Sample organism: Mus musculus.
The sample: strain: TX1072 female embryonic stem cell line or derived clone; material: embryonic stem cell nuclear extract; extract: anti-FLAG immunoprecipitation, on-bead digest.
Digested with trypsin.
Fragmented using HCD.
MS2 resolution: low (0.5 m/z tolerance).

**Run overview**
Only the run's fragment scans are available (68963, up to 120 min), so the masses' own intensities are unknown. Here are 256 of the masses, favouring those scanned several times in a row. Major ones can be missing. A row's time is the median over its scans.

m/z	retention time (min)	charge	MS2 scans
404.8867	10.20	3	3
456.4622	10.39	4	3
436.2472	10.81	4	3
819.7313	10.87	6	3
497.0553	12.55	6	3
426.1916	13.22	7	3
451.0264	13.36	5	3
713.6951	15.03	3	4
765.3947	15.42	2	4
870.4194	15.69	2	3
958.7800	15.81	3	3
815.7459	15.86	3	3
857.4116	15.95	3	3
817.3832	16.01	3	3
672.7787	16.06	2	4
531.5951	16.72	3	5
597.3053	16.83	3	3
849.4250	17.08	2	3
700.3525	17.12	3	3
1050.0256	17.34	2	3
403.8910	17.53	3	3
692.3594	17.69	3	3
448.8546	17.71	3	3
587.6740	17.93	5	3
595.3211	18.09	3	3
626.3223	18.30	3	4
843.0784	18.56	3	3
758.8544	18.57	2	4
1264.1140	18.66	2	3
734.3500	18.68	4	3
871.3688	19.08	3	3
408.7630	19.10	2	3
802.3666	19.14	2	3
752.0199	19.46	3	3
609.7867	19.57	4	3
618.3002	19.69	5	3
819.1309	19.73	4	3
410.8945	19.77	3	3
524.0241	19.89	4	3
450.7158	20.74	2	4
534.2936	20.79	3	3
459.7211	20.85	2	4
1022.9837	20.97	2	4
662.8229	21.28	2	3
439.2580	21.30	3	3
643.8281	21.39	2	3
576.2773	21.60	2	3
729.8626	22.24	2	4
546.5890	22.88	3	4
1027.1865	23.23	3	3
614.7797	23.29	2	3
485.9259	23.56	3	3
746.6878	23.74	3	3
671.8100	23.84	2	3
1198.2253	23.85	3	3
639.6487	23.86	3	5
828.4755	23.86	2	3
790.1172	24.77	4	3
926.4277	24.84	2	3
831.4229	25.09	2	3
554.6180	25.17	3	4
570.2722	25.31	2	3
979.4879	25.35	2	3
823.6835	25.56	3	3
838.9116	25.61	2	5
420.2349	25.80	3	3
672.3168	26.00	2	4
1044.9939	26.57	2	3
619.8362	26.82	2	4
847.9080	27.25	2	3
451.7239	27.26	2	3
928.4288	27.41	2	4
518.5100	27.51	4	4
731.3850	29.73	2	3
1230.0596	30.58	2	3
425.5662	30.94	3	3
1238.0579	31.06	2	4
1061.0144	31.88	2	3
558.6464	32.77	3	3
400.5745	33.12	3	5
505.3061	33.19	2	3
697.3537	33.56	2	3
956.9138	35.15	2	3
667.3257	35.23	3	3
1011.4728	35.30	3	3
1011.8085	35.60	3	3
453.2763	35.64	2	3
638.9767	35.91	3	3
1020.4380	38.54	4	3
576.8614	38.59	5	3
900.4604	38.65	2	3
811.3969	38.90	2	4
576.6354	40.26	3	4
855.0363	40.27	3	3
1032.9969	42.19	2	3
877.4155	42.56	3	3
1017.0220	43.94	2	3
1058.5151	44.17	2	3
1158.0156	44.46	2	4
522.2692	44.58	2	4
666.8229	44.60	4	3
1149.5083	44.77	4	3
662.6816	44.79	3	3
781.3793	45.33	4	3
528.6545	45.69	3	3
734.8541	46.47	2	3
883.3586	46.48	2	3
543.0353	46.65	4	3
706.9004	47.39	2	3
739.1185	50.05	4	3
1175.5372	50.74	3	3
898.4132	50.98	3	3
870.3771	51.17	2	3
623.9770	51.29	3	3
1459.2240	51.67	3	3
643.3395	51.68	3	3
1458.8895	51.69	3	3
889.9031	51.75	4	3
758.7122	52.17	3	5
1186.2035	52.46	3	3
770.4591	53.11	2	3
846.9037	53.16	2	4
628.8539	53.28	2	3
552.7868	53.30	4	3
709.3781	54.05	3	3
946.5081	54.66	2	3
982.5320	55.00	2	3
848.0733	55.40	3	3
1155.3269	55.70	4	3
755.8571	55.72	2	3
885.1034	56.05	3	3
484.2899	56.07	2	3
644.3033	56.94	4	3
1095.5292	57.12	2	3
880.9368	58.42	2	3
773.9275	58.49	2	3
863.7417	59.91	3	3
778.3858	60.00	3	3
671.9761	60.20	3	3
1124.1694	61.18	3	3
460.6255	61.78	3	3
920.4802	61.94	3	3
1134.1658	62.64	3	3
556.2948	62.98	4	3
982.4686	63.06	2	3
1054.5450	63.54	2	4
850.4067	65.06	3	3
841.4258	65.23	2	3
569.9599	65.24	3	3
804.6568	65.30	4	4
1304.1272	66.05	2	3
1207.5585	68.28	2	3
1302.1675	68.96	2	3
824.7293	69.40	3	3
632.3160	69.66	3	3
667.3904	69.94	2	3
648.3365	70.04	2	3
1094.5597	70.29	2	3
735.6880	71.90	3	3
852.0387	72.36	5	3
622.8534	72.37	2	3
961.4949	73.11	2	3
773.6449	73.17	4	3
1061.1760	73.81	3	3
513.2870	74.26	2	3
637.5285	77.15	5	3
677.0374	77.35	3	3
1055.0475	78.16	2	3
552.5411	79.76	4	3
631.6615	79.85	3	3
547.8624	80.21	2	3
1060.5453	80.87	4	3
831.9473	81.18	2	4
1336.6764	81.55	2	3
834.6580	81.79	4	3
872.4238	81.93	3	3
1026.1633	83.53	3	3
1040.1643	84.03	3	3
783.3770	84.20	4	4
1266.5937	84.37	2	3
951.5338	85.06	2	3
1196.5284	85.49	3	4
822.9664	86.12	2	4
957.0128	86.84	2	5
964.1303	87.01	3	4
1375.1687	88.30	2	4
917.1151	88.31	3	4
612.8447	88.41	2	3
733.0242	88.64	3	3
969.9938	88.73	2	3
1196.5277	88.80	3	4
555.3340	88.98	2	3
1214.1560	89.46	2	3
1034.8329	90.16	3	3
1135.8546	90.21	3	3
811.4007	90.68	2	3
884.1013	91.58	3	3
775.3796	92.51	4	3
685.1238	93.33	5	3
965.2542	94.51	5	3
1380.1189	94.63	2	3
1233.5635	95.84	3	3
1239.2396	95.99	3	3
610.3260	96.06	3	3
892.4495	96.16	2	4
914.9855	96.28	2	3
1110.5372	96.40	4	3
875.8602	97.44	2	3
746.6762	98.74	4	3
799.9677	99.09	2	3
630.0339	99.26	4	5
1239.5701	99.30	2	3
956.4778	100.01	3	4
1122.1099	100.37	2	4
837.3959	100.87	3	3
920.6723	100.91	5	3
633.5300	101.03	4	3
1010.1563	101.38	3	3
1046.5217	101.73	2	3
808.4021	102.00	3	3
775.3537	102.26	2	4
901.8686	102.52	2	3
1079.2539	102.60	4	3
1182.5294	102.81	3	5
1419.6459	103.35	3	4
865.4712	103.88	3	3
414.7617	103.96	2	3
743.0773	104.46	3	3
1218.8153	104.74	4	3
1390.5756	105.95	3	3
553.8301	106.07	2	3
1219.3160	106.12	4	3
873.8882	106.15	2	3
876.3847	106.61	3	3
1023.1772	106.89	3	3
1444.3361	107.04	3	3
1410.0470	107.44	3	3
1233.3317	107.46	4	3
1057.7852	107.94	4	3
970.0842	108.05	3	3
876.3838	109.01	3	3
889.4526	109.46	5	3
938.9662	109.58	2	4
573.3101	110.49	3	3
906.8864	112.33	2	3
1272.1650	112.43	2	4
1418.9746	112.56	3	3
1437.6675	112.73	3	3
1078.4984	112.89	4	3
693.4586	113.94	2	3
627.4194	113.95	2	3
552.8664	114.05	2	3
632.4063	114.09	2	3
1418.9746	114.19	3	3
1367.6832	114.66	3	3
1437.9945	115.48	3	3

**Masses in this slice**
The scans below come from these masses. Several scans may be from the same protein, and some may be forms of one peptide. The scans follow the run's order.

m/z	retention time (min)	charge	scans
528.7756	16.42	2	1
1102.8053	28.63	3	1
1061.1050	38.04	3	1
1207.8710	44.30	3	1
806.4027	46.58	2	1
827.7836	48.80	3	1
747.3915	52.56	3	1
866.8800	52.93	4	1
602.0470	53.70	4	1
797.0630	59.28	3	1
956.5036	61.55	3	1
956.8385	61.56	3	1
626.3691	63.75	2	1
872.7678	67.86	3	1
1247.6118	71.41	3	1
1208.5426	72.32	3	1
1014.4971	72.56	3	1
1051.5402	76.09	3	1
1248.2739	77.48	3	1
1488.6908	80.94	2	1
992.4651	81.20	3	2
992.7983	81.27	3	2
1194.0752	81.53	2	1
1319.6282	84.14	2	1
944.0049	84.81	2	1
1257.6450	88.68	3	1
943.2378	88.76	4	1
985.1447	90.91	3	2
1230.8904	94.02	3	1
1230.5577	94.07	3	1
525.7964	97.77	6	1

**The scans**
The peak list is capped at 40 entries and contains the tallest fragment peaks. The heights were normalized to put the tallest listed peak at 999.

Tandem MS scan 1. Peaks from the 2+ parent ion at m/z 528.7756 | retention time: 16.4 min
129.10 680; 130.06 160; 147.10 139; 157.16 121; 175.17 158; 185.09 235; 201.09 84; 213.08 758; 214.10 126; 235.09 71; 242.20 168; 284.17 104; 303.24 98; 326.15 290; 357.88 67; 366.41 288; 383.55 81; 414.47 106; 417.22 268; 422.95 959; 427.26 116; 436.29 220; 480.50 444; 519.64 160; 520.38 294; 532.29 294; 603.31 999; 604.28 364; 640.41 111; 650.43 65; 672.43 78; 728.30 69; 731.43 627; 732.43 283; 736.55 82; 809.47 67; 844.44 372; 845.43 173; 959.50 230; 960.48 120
ID: PDLKADNQR
Confidence: 99%
Peak assignments: 175.17 = y1, 303.24 = y2, 417.22 = y3, 532.29 = y4, 603.31 = y5, 731.43 = y6, 366.41 = y6++, 844.44 = y7, 422.95 = y7++, 959.50 = y8, 480.50 = y8++, 213.08 = b2, 326.15 = b3, 640.41 = b6, 157.16 = y1-H2O, 436.29 = b4-H2O, 185.09 = a2, 519.64 = precursor-H2O++, 604.28 = y5 13C, 732.43 = y6 13C, 845.43 = y7 13C, 960.48 = y8 13C

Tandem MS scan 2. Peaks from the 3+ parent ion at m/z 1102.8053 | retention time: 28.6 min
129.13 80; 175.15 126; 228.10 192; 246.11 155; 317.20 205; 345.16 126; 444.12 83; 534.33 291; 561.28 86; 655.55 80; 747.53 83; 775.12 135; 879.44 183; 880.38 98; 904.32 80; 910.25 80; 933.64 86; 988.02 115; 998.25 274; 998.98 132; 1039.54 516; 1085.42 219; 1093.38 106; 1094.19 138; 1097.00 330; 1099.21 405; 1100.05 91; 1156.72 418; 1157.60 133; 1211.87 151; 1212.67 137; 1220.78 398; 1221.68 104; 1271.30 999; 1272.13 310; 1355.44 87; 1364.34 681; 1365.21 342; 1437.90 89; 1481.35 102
ID: STGVSFWTQDSDENEQERQSDTEDGSSKR at M+1
Confidence: 45%
Other candidates: STGVSFWTQ[Deamidated]DSDENEQERQSDTEDGSSKR, probability 10%; STGVSFWTQDSDENEQERQ[Deamidated]SDTEDGSSKR, probability 10%; STGVSFWTQDSDENEQ[Deamidated]ERQSDTEDGSSKR, probability 10%
Peak assignments for the leading candidate: 175.15 = y1, 534.33 = y5, 879.44 = y8, 933.64 = y16++, 998.25 = y17++, 1099.21 = y19++, 1220.78 = y21++, 1271.30 = y22++, 1364.34 = y23++, 1437.90 = y24++, 1481.35 = y25++, 988.02 = y25+++, 246.11 = b3, 345.16 = b4, 228.10 = b3-H2O, 561.28 = b6-H2O, 317.20 = a4, 1156.72 = y20++ or b20++, 880.38 = y8 13C

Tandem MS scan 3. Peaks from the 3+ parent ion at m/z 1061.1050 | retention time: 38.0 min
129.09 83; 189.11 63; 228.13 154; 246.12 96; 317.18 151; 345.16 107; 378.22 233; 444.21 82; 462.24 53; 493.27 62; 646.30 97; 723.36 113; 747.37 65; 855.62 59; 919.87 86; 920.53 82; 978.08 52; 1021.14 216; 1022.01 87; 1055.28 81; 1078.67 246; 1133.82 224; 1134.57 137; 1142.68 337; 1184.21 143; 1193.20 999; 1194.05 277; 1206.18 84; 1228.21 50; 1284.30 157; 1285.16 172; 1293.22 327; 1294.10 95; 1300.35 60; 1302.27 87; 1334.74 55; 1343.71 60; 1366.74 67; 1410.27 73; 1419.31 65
ID: STGVSFW[Dioxidation]TQDSDENEQERQSDTEDGSSK
Confidence: 85%
Peak assignments: 378.22 = y4, 493.27 = y5, 723.36 = y7, 855.62 = y15++, 919.87 = y16++, 1021.14 = y18++, 1078.67 = y19++, 1142.68 = y20++, 1193.20 = y21++, 1302.27 = y22++, 1419.31 = y24++, 189.11 = b2, 246.12 = b3, 345.16 = b4, 1343.71 = b12, 129.09 = y1-H2O, 1184.21 = y21-H2O++, 1293.22 = y22-H2O++, 1366.74 = y23-H2O++, 1410.27 = y24-H2O++, 228.13 = b3-H2O, 317.18 = a4, 1133.82 = y20-H2O++ or y20-NH3++, 1055.28 = precursor-H2O+++

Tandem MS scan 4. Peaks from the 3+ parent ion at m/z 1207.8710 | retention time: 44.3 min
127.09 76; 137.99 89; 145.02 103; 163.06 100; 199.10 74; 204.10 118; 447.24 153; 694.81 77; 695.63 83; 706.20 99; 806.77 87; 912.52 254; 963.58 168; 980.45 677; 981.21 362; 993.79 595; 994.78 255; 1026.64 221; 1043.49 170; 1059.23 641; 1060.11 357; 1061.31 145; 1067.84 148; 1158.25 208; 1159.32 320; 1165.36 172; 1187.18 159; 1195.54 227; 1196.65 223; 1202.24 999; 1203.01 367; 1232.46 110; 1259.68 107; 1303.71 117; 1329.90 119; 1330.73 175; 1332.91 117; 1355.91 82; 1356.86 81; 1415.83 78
ID: RMPSQPLTDSMEDFYPNKN[Deamidated]HGPDSGIGSDNGEK
Confidence: 50%
Other candidates: RMPSQPLTDSMEDFYPN[Deamidated]KNHGPDSGIGSDNGEK, probability 30%
These differ only in where the modification sits.
Peak assignments for the leading candidate: 447.24 = y4, 963.58 = y10, 1232.46 = y13, 806.77 = y16++, 912.52 = y18++, 993.79 = y19++, 1067.84 = y20++, 145.02 = b2++, 1026.64 = b9, 1195.54 = b20++, 1159.32 = b32+++, 706.20 = y7 or y20-H2O+++, 1059.23 = b29+++ or y20-NH3++, 1355.91 = b12-H2O or y25++, 1202.24 = precursor-H2O+++

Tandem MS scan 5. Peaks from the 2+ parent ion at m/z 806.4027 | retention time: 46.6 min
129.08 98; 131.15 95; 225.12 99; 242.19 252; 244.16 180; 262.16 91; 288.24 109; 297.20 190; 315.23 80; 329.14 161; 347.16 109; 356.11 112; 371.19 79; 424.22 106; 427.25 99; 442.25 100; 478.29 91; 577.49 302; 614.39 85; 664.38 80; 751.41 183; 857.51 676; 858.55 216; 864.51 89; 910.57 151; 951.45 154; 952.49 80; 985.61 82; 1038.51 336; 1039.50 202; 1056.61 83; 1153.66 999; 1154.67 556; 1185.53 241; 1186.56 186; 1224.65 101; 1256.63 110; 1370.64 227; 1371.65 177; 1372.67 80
ID: LQNAFSSLSSVSSER
Confidence: 99%
Peak assignments: 478.29 = y4, 577.49 = y5, 664.38 = y6, 751.41 = y7, 864.51 = y8, 951.45 = y9, 1038.51 = y10, 1185.53 = y11, 1256.63 = y12, 1370.64 = y13, 242.19 = b2, 356.11 = b3, 427.25 = b4, 225.12 = b2-NH3, 952.49 = y9 13C, 1039.50 = y10 13C, 1186.56 = y11 13C, 1371.65 = y13 13C

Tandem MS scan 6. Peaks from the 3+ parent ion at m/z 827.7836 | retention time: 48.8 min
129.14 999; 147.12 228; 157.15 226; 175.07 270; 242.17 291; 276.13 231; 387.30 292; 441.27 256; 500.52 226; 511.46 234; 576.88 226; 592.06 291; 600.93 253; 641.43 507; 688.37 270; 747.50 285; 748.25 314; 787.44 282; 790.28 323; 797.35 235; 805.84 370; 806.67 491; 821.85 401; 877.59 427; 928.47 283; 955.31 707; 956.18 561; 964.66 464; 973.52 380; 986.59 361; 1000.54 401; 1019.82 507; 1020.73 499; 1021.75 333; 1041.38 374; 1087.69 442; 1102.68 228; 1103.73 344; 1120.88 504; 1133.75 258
ID: LKAQLHDTNMELTDLKLQLEK
Confidence: 99%
Peak assignments: 147.12 = y1, 276.13 = y2, 986.59 = y8, 1087.69 = y9, 600.93 = y10++, 964.66 = y16++, 1120.88 = y19++, 747.50 = y19+++, 790.28 = y20+++, 242.17 = b2, 157.15 = b3++, 441.27 = b4, 511.46 = b9++, 576.88 = b10++, 641.43 = b11++, 748.25 = b13++, 805.84 = b14++, 1103.73 = b19++, 129.14 = y1-H2O, 797.35 = b14-H2O++ or b14-NH3++, 821.85 = precursor-H2O+++

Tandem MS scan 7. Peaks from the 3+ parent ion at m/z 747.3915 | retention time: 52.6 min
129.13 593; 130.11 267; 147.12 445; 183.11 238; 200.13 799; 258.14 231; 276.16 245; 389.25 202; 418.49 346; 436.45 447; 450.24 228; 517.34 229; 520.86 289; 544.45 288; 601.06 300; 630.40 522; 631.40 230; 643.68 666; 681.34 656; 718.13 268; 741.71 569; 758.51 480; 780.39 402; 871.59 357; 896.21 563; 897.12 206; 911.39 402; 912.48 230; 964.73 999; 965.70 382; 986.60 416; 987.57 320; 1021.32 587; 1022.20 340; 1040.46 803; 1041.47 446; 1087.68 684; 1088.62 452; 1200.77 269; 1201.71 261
Against scan 6, the neutral mass is about 241.18 Da lighter. Shared peaks include scan 6's y1, y2, y8, y9, y10++ and y16++. Shifted by that mass, divided by the ion's charge: scan 6's b4 to 200.13 (b2 here), b11++ to 520.86 (b9++ here).
ID: AQLHDTNMELTDLKLQLEK
Confidence: 99%
Peak assignments: 147.12 = y1, 276.16 = y2, 389.25 = y3, 517.34 = y4, 630.40 = y5, 758.51 = y6, 871.59 = y7, 436.45 = y7++, 986.60 = y8, 1087.68 = y9, 544.45 = y9++, 1200.77 = y10, 601.06 = y10++, 896.21 = y15++, 964.73 = y16++, 643.68 = y16+++, 1021.32 = y17++, 681.34 = y17+++, 200.13 = b2, 450.24 = b4, 780.39 = b7, 911.39 = b8, 1040.46 = b9, 520.86 = b9++, 129.13 = y1-H2O, 258.14 = y2-H2O, 183.11 = b2-NH3, 631.40 = y5 13C, 912.48 = b8 13C, 987.57 = y8 13C, 1041.47 = b9 13C, 1088.62 = y9 13C

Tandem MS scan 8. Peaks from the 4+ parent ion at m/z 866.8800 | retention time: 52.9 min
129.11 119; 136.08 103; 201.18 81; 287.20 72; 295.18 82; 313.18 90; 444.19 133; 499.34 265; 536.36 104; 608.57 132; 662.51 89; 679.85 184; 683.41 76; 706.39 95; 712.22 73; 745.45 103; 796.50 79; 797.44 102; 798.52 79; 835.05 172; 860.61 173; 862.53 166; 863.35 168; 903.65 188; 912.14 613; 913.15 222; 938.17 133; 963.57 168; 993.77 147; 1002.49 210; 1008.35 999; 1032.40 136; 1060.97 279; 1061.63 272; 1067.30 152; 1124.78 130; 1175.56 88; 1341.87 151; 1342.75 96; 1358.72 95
ID: MPSQPLTDSMEDFYPNKNHGPDSGIGSDNGEK
Confidence: 90%
Peak assignments: 706.39 = y7, 963.57 = y10, 1175.56 = y12, 863.35 = y17++, 912.14 = y18++, 608.57 = y18+++, 993.77 = y19++, 1067.30 = y20++, 1124.78 = y21++, 444.19 = b4, 796.50 = b21+++, 835.05 = b22+++, 129.11 = y1-H2O, 797.44 = y16-H2O++, 201.18 = a2, 862.53 = precursor-H2O++++, 136.08 = Y immonium

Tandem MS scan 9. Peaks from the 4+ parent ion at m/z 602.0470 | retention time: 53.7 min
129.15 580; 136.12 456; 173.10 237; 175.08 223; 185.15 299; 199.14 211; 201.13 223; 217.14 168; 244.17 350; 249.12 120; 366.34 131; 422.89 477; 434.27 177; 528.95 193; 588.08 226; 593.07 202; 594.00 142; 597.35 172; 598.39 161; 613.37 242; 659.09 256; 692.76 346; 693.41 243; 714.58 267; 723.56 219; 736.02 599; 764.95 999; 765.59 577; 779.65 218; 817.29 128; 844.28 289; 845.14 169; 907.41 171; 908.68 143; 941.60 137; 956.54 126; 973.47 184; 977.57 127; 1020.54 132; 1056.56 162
Relative to scan 1, this peptide measures about 1348.62 Da heavier. Recurring here: scan 1's y1, y6++ and y7++.
ID: ISEMEEELKM[Oxidation]LPDLKADNQR
Confidence: 75%
Other candidates: ISEM[Oxidation]EEELKMLPDLKADNQR, probability 20%
These differ only in where the modification sits.
Peak assignments for the leading candidate: 175.08 = y1, 366.34 = y6++, 422.89 = y7++, 1056.56 = y9, 528.95 = y9++, 659.09 = y11++, 779.65 = y13++, 908.68 = y15++, 973.47 = y16++, 692.76 = y17+++, 736.02 = y18+++, 764.95 = y19+++, 201.13 = b2, 173.10 = a2, 844.28 = y7 or y14++

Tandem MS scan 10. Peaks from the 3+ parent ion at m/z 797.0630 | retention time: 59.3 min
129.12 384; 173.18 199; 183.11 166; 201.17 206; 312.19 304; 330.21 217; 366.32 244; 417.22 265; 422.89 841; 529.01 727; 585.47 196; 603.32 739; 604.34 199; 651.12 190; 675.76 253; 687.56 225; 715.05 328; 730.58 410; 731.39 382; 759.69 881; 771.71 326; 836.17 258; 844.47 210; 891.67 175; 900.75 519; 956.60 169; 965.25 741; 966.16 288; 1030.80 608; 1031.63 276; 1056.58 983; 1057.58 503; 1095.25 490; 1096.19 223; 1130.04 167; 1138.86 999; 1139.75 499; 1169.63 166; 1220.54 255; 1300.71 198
Against scan 1, this peptide measures about 1332.63 Da heavier. Recurring here: that scan's y3, y5, y6, y6++, y7 and y7++.
ID: ISEMEEELKMLPDLKADNQR
Confidence: 99%
Peak assignments: 417.22 = y3, 603.32 = y5, 731.39 = y6, 366.32 = y6++, 844.47 = y7, 422.89 = y7++, 1056.58 = y9, 529.01 = y9++, 1169.63 = y10, 585.47 = y10++, 1300.71 = y11, 651.12 = y11++, 715.05 = y12++, 771.71 = y13++, 836.17 = y14++, 900.75 = y15++, 965.25 = y16++, 1030.80 = y17++, 687.56 = y17+++, 1095.25 = y18++, 730.58 = y18+++, 1138.86 = y19++, 759.69 = y19+++, 201.17 = b2, 330.21 = b3, 1220.54 = b10, 891.67 = y15-H2O++, 183.11 = b2-H2O, 312.19 = b3-H2O, 173.18 = a2, 1130.04 = y19-NH3++ or y19-H2O++, 604.34 = y5 13C, 1057.58 = y9 13C

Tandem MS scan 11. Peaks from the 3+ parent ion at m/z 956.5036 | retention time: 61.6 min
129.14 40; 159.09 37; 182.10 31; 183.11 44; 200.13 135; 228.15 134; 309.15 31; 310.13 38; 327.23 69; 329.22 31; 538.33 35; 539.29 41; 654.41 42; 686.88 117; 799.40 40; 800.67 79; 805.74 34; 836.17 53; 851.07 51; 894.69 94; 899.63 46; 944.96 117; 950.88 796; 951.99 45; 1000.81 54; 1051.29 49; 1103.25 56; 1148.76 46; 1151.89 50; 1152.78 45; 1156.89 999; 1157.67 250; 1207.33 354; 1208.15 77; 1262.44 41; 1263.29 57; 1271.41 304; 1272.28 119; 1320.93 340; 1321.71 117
ID: QVVQTPNTVLSTPFRTPSNGAEGLTPR
Confidence: 90%
Peak assignments: 851.07 = y16++, 894.69 = y17++, 1000.81 = y19++, 1051.29 = y20++, 1156.89 = y22++, 1207.33 = y23++, 1271.41 = y24++, 1320.93 = y25++, 228.15 = b2, 327.23 = b3, 654.41 = y6-H2O, 309.15 = b3-H2O, 310.13 = b3-NH3, 538.33 = b5-H2O, 539.29 = b5-NH3, 200.13 = a2

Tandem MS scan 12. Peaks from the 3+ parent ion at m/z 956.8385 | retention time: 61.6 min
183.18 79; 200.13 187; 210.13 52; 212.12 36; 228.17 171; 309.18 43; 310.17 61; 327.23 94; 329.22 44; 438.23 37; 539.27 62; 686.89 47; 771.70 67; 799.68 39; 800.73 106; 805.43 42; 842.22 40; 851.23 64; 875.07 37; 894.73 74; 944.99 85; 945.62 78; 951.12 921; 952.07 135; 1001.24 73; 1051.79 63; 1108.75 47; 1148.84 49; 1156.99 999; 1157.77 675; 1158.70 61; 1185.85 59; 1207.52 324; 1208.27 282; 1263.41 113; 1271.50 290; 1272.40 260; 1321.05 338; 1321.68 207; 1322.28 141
ID: QVVQTPNTVLSTPFRTPSN[Deamidated]GAEGLTPR
Confidence: 30%
Other candidates: QVVQTPNTVLSTPFRTPSNGAEGLTPR at M+1, probability 5%
Peak assignments for the leading candidate: 1001.24 = y19++, 1051.79 = y20++, 1108.75 = y21++, 1156.99 = y22++, 1207.52 = y23++, 1271.50 = y24++, 1321.05 = y25++, 228.17 = b2, 327.23 = b3, 210.13 = b2-H2O, 309.18 = b3-H2O, 310.17 = b3-NH3, 438.23 = b4-NH3, 539.27 = b5-NH3, 200.13 = a2, 800.73 = y15++ or y8, 951.12 = precursor-H2O+++

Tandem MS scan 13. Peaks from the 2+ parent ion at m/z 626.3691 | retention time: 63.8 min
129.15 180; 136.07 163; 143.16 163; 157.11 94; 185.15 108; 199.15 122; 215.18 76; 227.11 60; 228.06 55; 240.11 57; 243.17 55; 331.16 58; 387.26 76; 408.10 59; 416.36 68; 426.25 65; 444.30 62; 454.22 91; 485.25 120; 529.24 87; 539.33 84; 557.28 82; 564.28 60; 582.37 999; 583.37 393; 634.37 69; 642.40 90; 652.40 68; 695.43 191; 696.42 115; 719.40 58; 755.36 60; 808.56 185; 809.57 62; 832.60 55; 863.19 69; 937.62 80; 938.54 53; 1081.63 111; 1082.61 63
ID: GLGSELLPPQLK
Confidence: 99%
Peak assignments: 485.25 = y4, 582.37 = y5, 695.43 = y6, 808.56 = y7, 937.62 = y8, 1081.63 = y10, 444.30 = b5, 557.28 = b6, 129.15 = y1-H2O, 243.17 = y2-NH3, 564.28 = y5-H2O, 426.25 = b5-H2O, 539.33 = b6-H2O, 652.40 = b7-H2O, 143.16 = a2, 416.36 = a5, 642.40 = a7, 583.37 = y5 13C, 809.57 = y7 13C, 938.54 = y8 13C, 1082.61 = y10 13C

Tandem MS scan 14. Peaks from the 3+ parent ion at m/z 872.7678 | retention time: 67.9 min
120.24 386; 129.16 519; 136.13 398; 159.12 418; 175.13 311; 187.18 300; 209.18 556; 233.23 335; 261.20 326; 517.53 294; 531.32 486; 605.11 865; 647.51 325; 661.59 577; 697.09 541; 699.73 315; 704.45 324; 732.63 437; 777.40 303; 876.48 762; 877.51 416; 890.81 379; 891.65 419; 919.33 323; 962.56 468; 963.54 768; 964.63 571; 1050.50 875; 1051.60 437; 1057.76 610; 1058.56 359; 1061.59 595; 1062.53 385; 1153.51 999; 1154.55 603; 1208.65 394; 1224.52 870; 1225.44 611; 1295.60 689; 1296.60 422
ID: TKVKFDDGAVFLAACSSGDTDEVLK
Confidence: 90%
Peak assignments: 704.45 = y6, 876.48 = y8, 963.54 = y9, 1050.50 = y10, 1153.51 = y11, 1224.52 = y12, 1295.60 = y13, 962.56 = b9, 1061.59 = b10, 531.32 = b10++, 1208.65 = b11, 605.11 = b11++, 661.59 = b12++, 697.09 = b13++, 732.63 = b14++, 129.16 = y1-H2O, 120.24 = F immonium, 877.51 = y8 13C, 964.63 = y9 13C, 1051.60 = y10 13C, 1062.53 = b10 13C, 1154.55 = y11 13C, 1225.44 = y12 13C, 1296.60 = y13 13C

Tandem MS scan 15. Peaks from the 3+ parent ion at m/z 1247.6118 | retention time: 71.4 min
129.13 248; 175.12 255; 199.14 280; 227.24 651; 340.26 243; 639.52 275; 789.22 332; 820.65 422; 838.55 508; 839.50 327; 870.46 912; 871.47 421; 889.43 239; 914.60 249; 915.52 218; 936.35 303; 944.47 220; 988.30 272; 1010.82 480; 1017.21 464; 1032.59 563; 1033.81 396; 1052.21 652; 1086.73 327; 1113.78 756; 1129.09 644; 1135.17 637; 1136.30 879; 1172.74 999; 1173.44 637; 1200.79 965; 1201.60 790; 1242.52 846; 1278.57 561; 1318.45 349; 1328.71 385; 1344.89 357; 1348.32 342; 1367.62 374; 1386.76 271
ID: LLIQAGYDVNIKDYDGWTPLHAAAHWGKEEACR
Confidence: 90%
Peak assignments: 175.12 = y1, 1328.71 = y12, 838.55 = y15++, 889.43 = y16++, 1010.82 = y18++, 227.24 = b2, 340.26 = b3, 1200.79 = b11, 1242.52 = b22++, 1278.57 = b23++, 199.14 = a2, 1201.60 = b11 13C

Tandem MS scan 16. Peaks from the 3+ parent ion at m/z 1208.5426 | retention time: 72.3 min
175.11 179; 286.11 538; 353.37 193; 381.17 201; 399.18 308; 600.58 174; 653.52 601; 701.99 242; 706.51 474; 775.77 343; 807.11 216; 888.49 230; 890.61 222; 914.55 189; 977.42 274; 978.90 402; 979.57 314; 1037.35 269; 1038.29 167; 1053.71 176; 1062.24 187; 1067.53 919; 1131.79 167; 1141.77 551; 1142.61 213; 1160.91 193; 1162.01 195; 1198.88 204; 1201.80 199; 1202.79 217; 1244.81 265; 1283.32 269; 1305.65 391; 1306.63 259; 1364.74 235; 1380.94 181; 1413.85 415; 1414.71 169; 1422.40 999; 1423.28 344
ID: EGVLMSSPEEGGEEERDLEPFPN[Deamidated]GSATESLNMGK
Confidence: 15%
Other candidates: EGVLMSSPEEGGEEERDLEPFPNGSATESLNMGK at M+1, probability 15%; EGVLMSSPEEGGEEERDLEPFPNGSATESLN[Deamidated]MGK, probability 5%
Peak assignments for the leading candidate: 775.77 = y15++, 1162.01 = y21++, 1283.32 = y24++, 286.11 = b3, 399.18 = b4, 381.17 = b4-H2O, 1037.35 = y10 or b19++, 1202.79 = precursor-H2O+++

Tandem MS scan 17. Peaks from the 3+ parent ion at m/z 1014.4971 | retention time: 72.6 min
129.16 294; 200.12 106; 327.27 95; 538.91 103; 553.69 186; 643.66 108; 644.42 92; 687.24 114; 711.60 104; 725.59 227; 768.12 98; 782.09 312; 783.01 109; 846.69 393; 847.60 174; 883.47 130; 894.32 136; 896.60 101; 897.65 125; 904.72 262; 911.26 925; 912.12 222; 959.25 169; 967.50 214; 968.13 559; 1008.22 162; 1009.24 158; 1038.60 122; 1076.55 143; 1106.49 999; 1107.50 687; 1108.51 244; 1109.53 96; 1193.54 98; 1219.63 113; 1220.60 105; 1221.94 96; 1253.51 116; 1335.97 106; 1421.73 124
ID: NHFHQS[Phospho]FKLSDNKGTARPISFPSFAK
Confidence: 65%
Peak assignments: 896.60 = y8, 968.13 = y18++, 1253.51 = y22++, 553.69 = b8++, 1219.63 = b9, 1421.73 = b11, 711.60 = b11++, 911.26 = b15++, 129.16 = y1-H2O, 200.12 = b3++ or y2-H2O, 1106.49 = b8 or y20++

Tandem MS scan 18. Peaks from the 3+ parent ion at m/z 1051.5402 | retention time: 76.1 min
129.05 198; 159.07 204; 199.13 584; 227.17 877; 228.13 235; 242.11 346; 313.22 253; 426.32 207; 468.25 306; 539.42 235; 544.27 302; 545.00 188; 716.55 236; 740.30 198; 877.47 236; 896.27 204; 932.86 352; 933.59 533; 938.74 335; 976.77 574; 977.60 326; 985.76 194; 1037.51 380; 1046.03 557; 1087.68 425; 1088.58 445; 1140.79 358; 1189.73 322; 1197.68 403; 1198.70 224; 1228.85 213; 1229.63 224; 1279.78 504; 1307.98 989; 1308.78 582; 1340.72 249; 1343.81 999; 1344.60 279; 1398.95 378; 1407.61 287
Against scan 15, this peptide measures about 588.21 Da lighter. The peaks in common include scan 15's b2. Moved by the same mass, divided by the ion's charge: that scan's y12 to 740.30 (y7 here), y18++ to 716.55 (y13++ here).
ID: LLIQAGYDVNIKDYDGWTPLHAAAHWGK
Confidence: 90%
Peak assignments: 740.30 = y7, 877.47 = y8, 716.55 = y13++, 1197.68 = y21++, 1307.98 = y23++, 896.27 = y24+++, 1407.61 = y25++, 938.74 = y25+++, 227.17 = b2, 468.25 = b4, 539.42 = b5, 129.05 = y1-H2O, 199.13 = a2, 544.27 = y10++ or b10++, 1087.68 = y10 or b10, 159.07 = W immonium

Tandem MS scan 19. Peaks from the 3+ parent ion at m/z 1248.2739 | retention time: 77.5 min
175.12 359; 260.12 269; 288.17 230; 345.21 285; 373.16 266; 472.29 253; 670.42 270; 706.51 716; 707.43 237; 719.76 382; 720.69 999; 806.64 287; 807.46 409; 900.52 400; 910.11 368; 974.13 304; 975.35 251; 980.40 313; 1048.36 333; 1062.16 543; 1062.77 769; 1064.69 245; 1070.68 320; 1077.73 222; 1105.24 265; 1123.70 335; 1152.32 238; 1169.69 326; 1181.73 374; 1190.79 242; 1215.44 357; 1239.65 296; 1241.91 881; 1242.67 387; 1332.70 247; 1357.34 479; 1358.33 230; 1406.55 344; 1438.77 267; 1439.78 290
ID: not identified

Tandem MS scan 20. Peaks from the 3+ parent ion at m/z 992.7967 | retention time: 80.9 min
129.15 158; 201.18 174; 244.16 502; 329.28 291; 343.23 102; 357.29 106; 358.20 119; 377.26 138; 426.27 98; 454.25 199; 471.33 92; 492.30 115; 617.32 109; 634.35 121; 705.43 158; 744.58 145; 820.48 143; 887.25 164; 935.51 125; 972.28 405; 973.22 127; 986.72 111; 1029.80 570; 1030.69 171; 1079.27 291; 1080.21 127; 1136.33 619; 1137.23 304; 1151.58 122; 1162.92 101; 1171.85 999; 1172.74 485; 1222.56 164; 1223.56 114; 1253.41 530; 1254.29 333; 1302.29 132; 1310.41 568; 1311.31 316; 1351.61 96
ID: GADINYANVDGLTALHQ[Deamidated]ACIDDNVDMVK
Confidence: 90%
Other candidates: GADINYAN[Deamidated]VDGLTALHQACIDDNVDMVK, probability 5%
These differ only in where the modification sits.
Peak assignments for the leading candidate: 377.26 = y3, 492.30 = y4, 820.48 = y7, 935.51 = y8, 1151.58 = y10, 1222.56 = y11, 1351.61 = y12, 887.25 = y16++, 972.28 = y18++, 1029.80 = y19++, 1171.85 = y22++, 1253.41 = y23++, 1310.41 = y24++, 129.15 = b2, 244.16 = b3, 357.29 = b4, 471.33 = b5, 634.35 = b6, 1079.27 = b21++, 454.25 = b5-NH3, 617.32 = b6-NH3, 329.28 = a4, 705.43 = y6 or b7, 1136.33 = b22++ or y21++, 1223.56 = y11 13C

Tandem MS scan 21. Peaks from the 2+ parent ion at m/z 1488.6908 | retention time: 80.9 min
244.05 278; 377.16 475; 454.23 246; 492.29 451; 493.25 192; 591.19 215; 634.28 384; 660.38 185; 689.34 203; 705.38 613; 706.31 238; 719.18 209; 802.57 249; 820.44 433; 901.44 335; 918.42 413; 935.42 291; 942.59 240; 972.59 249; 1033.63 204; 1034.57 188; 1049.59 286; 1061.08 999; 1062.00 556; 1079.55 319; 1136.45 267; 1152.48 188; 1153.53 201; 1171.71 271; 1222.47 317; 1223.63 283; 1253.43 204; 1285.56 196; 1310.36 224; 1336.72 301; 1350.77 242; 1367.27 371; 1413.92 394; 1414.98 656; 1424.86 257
ID: GADINYANVDGLTALHQ[Deamidated]ACIDDNVDMVK
Confidence: 20%
Other candidates: GADINYANVDGLTALHQACIDDN[Deamidated]VDMVK, probability 20%; GADIN[Deamidated]YANVDGLTALHQACIDDNVDMVK, probability 10%; GADINYAN[Deamidated]VDGLTALHQACIDDNVDMVK, probability 5%
These differ only in where the modification sits.
Peak assignments for the leading candidate: 377.16 = y3, 492.29 = y4, 591.19 = y5, 705.38 = y6, 820.44 = y7, 935.42 = y8, 1222.47 = y11, 972.59 = y18++, 1079.55 = y20++, 1367.27 = y25++, 1424.86 = y26++, 244.05 = b3, 634.28 = b6, 918.42 = b9, 1033.63 = b10, 454.23 = b5-NH3, 901.44 = b9-NH3, 1136.45 = y21++ or b22++, 493.25 = y4 13C, 706.31 = y6 13C, 1223.63 = y11 13C

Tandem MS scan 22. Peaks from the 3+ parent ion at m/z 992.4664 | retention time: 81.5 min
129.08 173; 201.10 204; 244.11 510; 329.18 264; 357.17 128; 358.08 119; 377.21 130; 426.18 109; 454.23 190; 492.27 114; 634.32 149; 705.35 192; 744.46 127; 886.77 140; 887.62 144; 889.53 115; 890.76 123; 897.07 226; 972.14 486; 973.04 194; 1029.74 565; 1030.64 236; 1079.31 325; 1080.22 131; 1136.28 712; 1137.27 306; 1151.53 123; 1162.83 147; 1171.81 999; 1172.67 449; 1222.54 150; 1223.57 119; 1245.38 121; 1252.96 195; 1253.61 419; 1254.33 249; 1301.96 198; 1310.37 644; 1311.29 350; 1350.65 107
Against scan 20, this peptide measures about 0.99 Da lighter. Recurring here: that scan's y10, y11, y16++, y18++, y19++, y22++, y23++ and y24++.
ID: GADINYANVDGLTALHQACIDDNVDMVK
Confidence: 99%
Peak assignments: 377.21 = y3, 492.27 = y4, 1151.53 = y10, 1222.54 = y11, 1350.65 = y12, 744.46 = y13++, 886.77 = y16++, 972.14 = y18++, 1029.74 = y19++, 1079.31 = y20++, 1171.81 = y22++, 1252.96 = y23++, 1310.37 = y24++, 129.08 = b2, 244.11 = b3, 357.17 = b4, 634.32 = b6, 454.23 = b5-NH3, 329.18 = a4, 705.35 = y6 or b7, 1136.28 = y21++ or b22++, 1223.57 = y11 13C

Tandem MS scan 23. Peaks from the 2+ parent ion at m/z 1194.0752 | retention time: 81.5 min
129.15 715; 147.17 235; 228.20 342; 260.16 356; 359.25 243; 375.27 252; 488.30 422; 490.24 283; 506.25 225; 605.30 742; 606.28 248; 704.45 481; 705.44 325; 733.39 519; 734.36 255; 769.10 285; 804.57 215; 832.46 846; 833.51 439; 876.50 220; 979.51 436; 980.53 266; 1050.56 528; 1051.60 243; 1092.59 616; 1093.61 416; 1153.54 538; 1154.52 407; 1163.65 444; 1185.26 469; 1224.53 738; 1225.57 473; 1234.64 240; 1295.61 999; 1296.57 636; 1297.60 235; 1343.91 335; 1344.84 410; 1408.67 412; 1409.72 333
Compared with scan 14, this peptide measures about 229.15 Da lighter. Shared peaks include scan 14's y6, y8, y10, y11, y12 and y13. Moved by the same mass: scan 14's b9 to 733.39 (b7 here), b10 to 832.46 (b8 here), b11 to 979.51 (b9 here).
ID: VKFDDGAVFLAACSSGDTDEVLK
Confidence: 99%
Peak assignments: 147.17 = y1, 260.16 = y2, 359.25 = y3, 488.30 = y4, 704.45 = y6, 876.50 = y8, 1050.56 = y10, 1153.54 = y11, 1224.53 = y12, 1295.61 = y13, 1408.67 = y14, 228.20 = b2, 375.27 = b3, 490.24 = b4, 605.30 = b5, 733.39 = b7, 832.46 = b8, 979.51 = b9, 1092.59 = b10, 1163.65 = b11, 1234.64 = b12, 129.15 = y1-H2O, 804.57 = a8, 1185.26 = precursor-H2O++, 606.28 = b5 13C, 734.36 = b7 13C, 833.51 = b8 13C, 980.53 = b9 13C, 1051.60 = y10 13C, 1093.61 = b10 13C, 1154.52 = y11 13C, 1225.57 = y12 13C, 1296.57 = y13 13C, 1409.72 = y14 13C

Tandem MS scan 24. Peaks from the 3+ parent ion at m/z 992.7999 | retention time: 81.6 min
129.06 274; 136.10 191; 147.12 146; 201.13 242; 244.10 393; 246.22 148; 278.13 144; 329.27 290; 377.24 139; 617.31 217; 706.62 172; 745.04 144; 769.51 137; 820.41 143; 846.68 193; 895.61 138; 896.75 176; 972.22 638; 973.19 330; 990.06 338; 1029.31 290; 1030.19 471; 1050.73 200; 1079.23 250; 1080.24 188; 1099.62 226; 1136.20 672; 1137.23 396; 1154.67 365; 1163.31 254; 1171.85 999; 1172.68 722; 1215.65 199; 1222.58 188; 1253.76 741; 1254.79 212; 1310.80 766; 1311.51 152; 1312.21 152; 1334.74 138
ID: GADINYANVDGLTALHQACIDDNVDMVK at M+1
Confidence: 40%
Other candidates: GADINYANVDGLTALHQ[Deamidated]ACIDDNVDMVK, probability 35%; GADINYAN[Deamidated]VDGLTALHQACIDDNVDMVK, probability 10%
Peak assignments for the leading candidate: 147.12 = y1, 246.22 = y2, 377.24 = y3, 820.41 = y7, 1222.58 = y11, 972.22 = y18++, 1029.31 = y19++, 1079.23 = y20++, 1171.85 = y22++, 129.06 = b2, 244.10 = b3, 745.04 = b15++, 617.31 = b6-NH3, 329.27 = a4, 1136.20 = y21++ or b22++, 136.10 = Y immonium

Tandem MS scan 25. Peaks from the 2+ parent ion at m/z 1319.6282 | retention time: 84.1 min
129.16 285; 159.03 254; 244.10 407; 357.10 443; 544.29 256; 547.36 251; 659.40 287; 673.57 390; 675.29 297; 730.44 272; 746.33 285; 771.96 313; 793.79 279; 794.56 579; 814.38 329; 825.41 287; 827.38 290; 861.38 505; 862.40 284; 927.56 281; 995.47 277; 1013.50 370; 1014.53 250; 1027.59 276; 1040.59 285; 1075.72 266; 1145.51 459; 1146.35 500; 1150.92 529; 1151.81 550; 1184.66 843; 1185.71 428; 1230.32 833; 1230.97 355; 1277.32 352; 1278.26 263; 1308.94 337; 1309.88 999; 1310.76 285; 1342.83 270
ID: DQIVDQQWPESQPIIWQNEER
Confidence: 90%
Peak assignments: 547.36 = y4, 675.29 = y5, 861.38 = y6, 1184.66 = y9, 244.10 = b2, 357.10 = b3, 827.38 = b7, 1013.50 = b8, 995.47 = b8-H2O, 159.03 = W immonium, 862.40 = y6 13C, 1014.53 = b8 13C, 1185.71 = y9 13C

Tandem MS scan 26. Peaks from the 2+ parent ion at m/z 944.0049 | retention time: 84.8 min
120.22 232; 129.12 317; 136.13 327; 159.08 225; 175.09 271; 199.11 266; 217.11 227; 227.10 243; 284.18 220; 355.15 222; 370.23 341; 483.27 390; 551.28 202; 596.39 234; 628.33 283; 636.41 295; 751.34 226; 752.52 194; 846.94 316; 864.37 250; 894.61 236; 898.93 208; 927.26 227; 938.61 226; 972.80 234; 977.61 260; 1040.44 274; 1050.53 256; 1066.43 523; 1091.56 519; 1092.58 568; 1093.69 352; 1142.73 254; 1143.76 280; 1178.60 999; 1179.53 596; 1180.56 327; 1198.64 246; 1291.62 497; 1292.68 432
ID: LLGAQLLSGGLIDCNSGQK
Confidence: 99%
Peak assignments: 636.41 = y6, 751.34 = y7, 864.37 = y8, 977.61 = y9, 1091.56 = y11, 1178.60 = y12, 1291.62 = y13, 227.10 = b2, 284.18 = b3, 355.15 = b4, 483.27 = b5, 596.39 = b6, 129.12 = y1-H2O, 199.11 = a2, 1179.53 = y12 13C, 1292.68 = y13 13C

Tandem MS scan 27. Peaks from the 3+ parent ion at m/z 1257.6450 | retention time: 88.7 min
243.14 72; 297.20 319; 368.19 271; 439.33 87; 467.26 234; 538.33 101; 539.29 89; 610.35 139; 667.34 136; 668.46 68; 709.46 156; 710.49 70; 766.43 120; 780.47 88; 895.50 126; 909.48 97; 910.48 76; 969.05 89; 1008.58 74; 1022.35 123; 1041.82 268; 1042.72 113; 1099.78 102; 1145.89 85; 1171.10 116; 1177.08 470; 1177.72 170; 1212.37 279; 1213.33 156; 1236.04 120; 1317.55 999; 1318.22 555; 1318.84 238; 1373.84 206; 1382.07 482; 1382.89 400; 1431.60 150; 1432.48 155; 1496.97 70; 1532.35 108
ID: IEPAQAVAEVEPLPEDYYTRPVN[Deamidated]LTEVTTLQQR
Confidence: 15%
Other candidates: IEPAQAVAEVEPLPEDYYTRPVNLTEVTTLQQ[Deamidated]R, probability 10%; IEPAQAVAEVEPLPEDYYTRPVNLTEVTTLQ[Deamidated]QR, probability 10%
These differ only in where the modification sits.
Peak assignments for the leading candidate: 538.33 = y9++, 1041.82 = y17++, 1099.78 = y18++, 1212.37 = y20++, 1317.55 = y22++, 1382.07 = y23++, 1431.60 = y24++, 1177.08 = y31+++, 243.14 = b2, 610.35 = b6, 709.46 = b7, 780.47 = b8, 909.48 = b9, 1008.58 = b10, 710.49 = b7 13C

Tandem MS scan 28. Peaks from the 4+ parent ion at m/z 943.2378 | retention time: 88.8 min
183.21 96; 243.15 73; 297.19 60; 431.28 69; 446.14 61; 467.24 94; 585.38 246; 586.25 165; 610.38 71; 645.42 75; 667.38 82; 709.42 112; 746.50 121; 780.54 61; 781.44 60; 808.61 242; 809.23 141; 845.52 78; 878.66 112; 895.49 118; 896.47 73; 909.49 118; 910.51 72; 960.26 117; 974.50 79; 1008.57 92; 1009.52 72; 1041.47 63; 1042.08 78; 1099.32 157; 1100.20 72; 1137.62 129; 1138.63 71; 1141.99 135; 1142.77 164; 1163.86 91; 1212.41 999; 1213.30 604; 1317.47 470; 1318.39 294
ID: IEPAQAVAEVEPLPEDYYTRPVNLTEVTTLQQR
Confidence: 99%
Peak assignments: 431.28 = y3, 645.42 = y5, 746.50 = y6, 845.52 = y7, 974.50 = y8, 960.26 = y16++, 1041.47 = y17++, 1099.32 = y18++, 1163.86 = y19++, 1212.41 = y20++, 808.61 = y20+++, 1317.47 = y22++, 243.15 = b2, 610.38 = b6, 709.42 = b7, 780.54 = b8, 909.49 = b9, 1008.57 = b10, 1137.62 = b11, 878.66 = y15++ or y22+++, 910.51 = b9 13C, 1009.52 = b10 13C, 1138.63 = b11 13C

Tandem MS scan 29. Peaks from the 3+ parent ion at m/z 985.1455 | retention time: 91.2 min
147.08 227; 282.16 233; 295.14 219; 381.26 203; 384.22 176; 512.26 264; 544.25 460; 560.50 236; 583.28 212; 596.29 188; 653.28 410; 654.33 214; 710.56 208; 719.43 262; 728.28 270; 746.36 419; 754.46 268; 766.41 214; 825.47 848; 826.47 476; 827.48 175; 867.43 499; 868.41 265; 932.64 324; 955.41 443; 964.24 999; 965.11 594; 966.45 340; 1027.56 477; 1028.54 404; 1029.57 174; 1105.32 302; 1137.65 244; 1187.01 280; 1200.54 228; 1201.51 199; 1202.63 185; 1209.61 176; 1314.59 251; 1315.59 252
ID: none found

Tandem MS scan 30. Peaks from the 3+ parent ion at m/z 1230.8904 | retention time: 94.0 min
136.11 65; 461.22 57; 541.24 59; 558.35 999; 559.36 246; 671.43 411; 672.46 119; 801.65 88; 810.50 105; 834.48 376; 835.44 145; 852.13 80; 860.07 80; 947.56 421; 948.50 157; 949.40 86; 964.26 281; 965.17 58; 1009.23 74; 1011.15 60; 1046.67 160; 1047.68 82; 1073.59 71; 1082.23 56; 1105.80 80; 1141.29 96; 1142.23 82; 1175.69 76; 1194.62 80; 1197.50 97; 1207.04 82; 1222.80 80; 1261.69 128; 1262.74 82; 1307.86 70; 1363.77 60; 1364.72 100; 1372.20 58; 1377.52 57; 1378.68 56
ID: QGMSHGELSSEAYNQVWEECYSQVLYLPAQSR at M+1
Confidence: 60%
Other candidates: QGMSHGELSSEAYNQVWEECYSQ[Deamidated]VLYLPAQSR, probability 10%; QGMSHGELSSEAYN[Deamidated]QVWEECYSQVLYLPAQSR, probability 5%; QGMSHGELSSEAYNQ[Deamidated]VWEECYSQVLYLPAQSR, probability 5%
Peak assignments for the leading candidate: 461.22 = y4, 558.35 = y5, 671.43 = y6, 834.48 = y7, 947.56 = y8, 1046.67 = y9, 1261.69 = y11, 541.24 = b5, 1377.52 = b13, 810.50 = b15++, 860.07 = b16++, 1082.23 = b19++, 1372.20 = b24++, 1197.50 = b12-NH3, 136.11 = Y immonium, 559.36 = y5 13C, 672.46 = y6 13C, 835.44 = y7 13C, 948.50 = y8 13C, 1047.68 = y9 13C, 1262.74 = y11 13C, 1378.68 = b13 13C

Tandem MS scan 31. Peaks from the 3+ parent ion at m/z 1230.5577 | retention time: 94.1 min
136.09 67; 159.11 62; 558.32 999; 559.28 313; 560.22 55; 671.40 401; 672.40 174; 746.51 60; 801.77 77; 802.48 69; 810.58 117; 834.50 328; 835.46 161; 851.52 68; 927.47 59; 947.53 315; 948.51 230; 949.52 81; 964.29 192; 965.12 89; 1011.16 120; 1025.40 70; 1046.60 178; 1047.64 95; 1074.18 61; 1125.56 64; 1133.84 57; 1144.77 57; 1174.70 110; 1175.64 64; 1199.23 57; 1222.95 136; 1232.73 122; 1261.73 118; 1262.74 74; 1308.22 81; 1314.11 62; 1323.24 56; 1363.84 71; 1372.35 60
ID: QGMSHGELSSEAYNQVWEECYSQVLYLPAQSR
Confidence: 90%
Peak assignments: 558.32 = y5, 671.40 = y6, 834.50 = y7, 947.53 = y8, 1046.60 = y9, 1174.70 = y10, 1261.73 = y11, 927.47 = b9, 746.51 = b14++, 810.58 = b15++, 1372.35 = b24++, 136.09 = Y immonium, 159.11 = W immonium, 559.28 = y5 13C, 672.40 = y6 13C, 835.46 = y7 13C, 948.51 = y8 13C, 1047.64 = y9 13C, 1175.64 = y10 13C, 1262.74 = y11 13C

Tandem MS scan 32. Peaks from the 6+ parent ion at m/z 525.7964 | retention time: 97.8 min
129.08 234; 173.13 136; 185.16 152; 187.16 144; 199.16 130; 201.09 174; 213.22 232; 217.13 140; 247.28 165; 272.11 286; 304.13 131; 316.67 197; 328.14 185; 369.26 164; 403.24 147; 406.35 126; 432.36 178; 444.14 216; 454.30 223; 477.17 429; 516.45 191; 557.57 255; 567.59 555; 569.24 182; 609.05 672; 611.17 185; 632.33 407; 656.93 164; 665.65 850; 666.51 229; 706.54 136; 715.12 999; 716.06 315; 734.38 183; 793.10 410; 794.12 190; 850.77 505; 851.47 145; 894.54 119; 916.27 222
ID: LKVILPDDIGAALMDGVVLCHLANHIRPR
Confidence: 90%
Peak assignments: 272.11 = y2, 432.36 = y7++, 557.57 = y9++, 609.05 = y10++, 665.65 = y11++, 793.10 = y14++, 850.77 = y15++, 916.27 = y16++, 611.17 = y16+++, 454.30 = b4, 894.54 = b8, 567.59 = y15+++ or b5, 715.12 = y20+++ or y12++

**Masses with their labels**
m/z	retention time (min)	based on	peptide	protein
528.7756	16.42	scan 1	PDLKADNQR	Ppp1r12a
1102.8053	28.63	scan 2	STGVSFWTQDSDENEQERQSDTEDGSSKR at M+1 (only a guess)	Ppp1r12a, if the peptide is right
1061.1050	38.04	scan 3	STGVSFW[Dioxidation]TQDSDENEQERQSDTEDGSSK	Ppp1r12a
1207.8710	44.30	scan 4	RMPSQPLTDSMEDFYPNKN[Deamidated]HGPDSGIGSDNGEK (site uncertain)	Lrch2
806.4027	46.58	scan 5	LQNAFSSLSSVSSER	Dst
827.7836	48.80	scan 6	LKAQLHDTNMELTDLKLQLEK	Ppp1r12a
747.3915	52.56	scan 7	AQLHDTNMELTDLKLQLEK	Ppp1r12a
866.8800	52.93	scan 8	MPSQPLTDSMEDFYPNKNHGPDSGIGSDNGEK	Lrch2
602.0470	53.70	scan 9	ISEMEEELKM[Oxidation]LPDLKADNQR (site uncertain)	Ppp1r12a
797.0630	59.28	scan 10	ISEMEEELKMLPDLKADNQR	Ppp1r12a
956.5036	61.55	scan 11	QVVQTPNTVLSTPFRTPSNGAEGLTPR	Cdc5l
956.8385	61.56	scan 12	QVVQTPNTVLSTPFRTPSN[Deamidated]GAEGLTPR (only a guess)	Cdc5l, if the peptide is right
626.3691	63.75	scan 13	GLGSELLPPQLK	Dst
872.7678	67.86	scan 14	TKVKFDDGAVFLAACSSGDTDEVLK	Ppp1r12a
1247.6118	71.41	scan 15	LLIQAGYDVNIKDYDGWTPLHAAAHWGKEEACR	Ppp1r12a
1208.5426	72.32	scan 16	EGVLMSSPEEGGEEERDLEPFPN[Deamidated]GSATESLNMGK (only a guess)	Dst, if the peptide is right
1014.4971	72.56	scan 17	NHFHQS[Phospho]FKLSDNKGTARPISFPSFAK (uncertain)	Znf451, if the peptide is right
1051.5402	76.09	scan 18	LLIQAGYDVNIKDYDGWTPLHAAAHWGK	Ppp1r12a
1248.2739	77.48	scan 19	unlabelled	-
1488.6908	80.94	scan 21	GADINYANVDGLTALHQ[Deamidated]ACIDDNVDMVK (only a guess)	Ppp1r12a, if the peptide is right
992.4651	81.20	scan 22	GADINYANVDGLTALHQACIDDNVDMVK	Ppp1r12a
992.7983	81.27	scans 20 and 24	GADINYANVDGLTALHQ[Deamidated]ACIDDNVDMVK (site uncertain)	Ppp1r12a
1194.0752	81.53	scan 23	VKFDDGAVFLAACSSGDTDEVLK	Ppp1r12a
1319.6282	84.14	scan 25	DQIVDQQWPESQPIIWQNEER	Lrch2
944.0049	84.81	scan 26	LLGAQLLSGGLIDCNSGQK	Dst
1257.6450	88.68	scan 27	IEPAQAVAEVEPLPEDYYTRPVN[Deamidated]LTEVTTLQQR (only a guess)	Dctn4, if the peptide is right
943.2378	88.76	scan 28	IEPAQAVAEVEPLPEDYYTRPVNLTEVTTLQQR	Dctn4
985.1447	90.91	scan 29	unlabelled	-
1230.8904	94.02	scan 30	QGMSHGELSSEAYNQVWEECYSQVLYLPAQSR at M+1 (uncertain)	Cdc5l, if the peptide is right
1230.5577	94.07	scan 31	QGMSHGELSSEAYNQVWEECYSQVLYLPAQSR	Cdc5l
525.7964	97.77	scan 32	LKVILPDDIGAALMDGVVLCHLANHIRPR	Lrch2

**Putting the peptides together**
- Scans 1, 3, 6, 7, 9, 10, 14, 15, 18, 20, 22 and 23: 10 peptides of Protein phosphatase 1 regulatory subunit 12A (Ppp1r12a, Q9DBR7). These scans cover residues 34-58, 63-90, 217-249, 851-878, 945-965 and 993-1012 of its 1029 residues. Scans 2, 21 and 24 may belong here too.
- Scans 4, 8, 25 and 32: 4 peptides of Leucine-rich repeat and calponin homology domain-containing protein 2 (Lrch2, Q3UMG5). These scans cover residues 332-364, 541-561 and 668-696 of its 773 residues.
- Scans 5, 13 and 26: 3 peptides of Dystonin (Dst, Q91ZU6). These scans cover residues 1773-1791, 3194-3205 and 3408-3422 of its 7393 residues. Scan 16 may belong here too.
- Scans 11 and 31: 2 peptides of Cell division cycle 5-like protein (Cdc5l, Q6A068). These scans cover residues 400-426 and 645-676 of its 802 residues. Scans 12 and 30 may belong here too.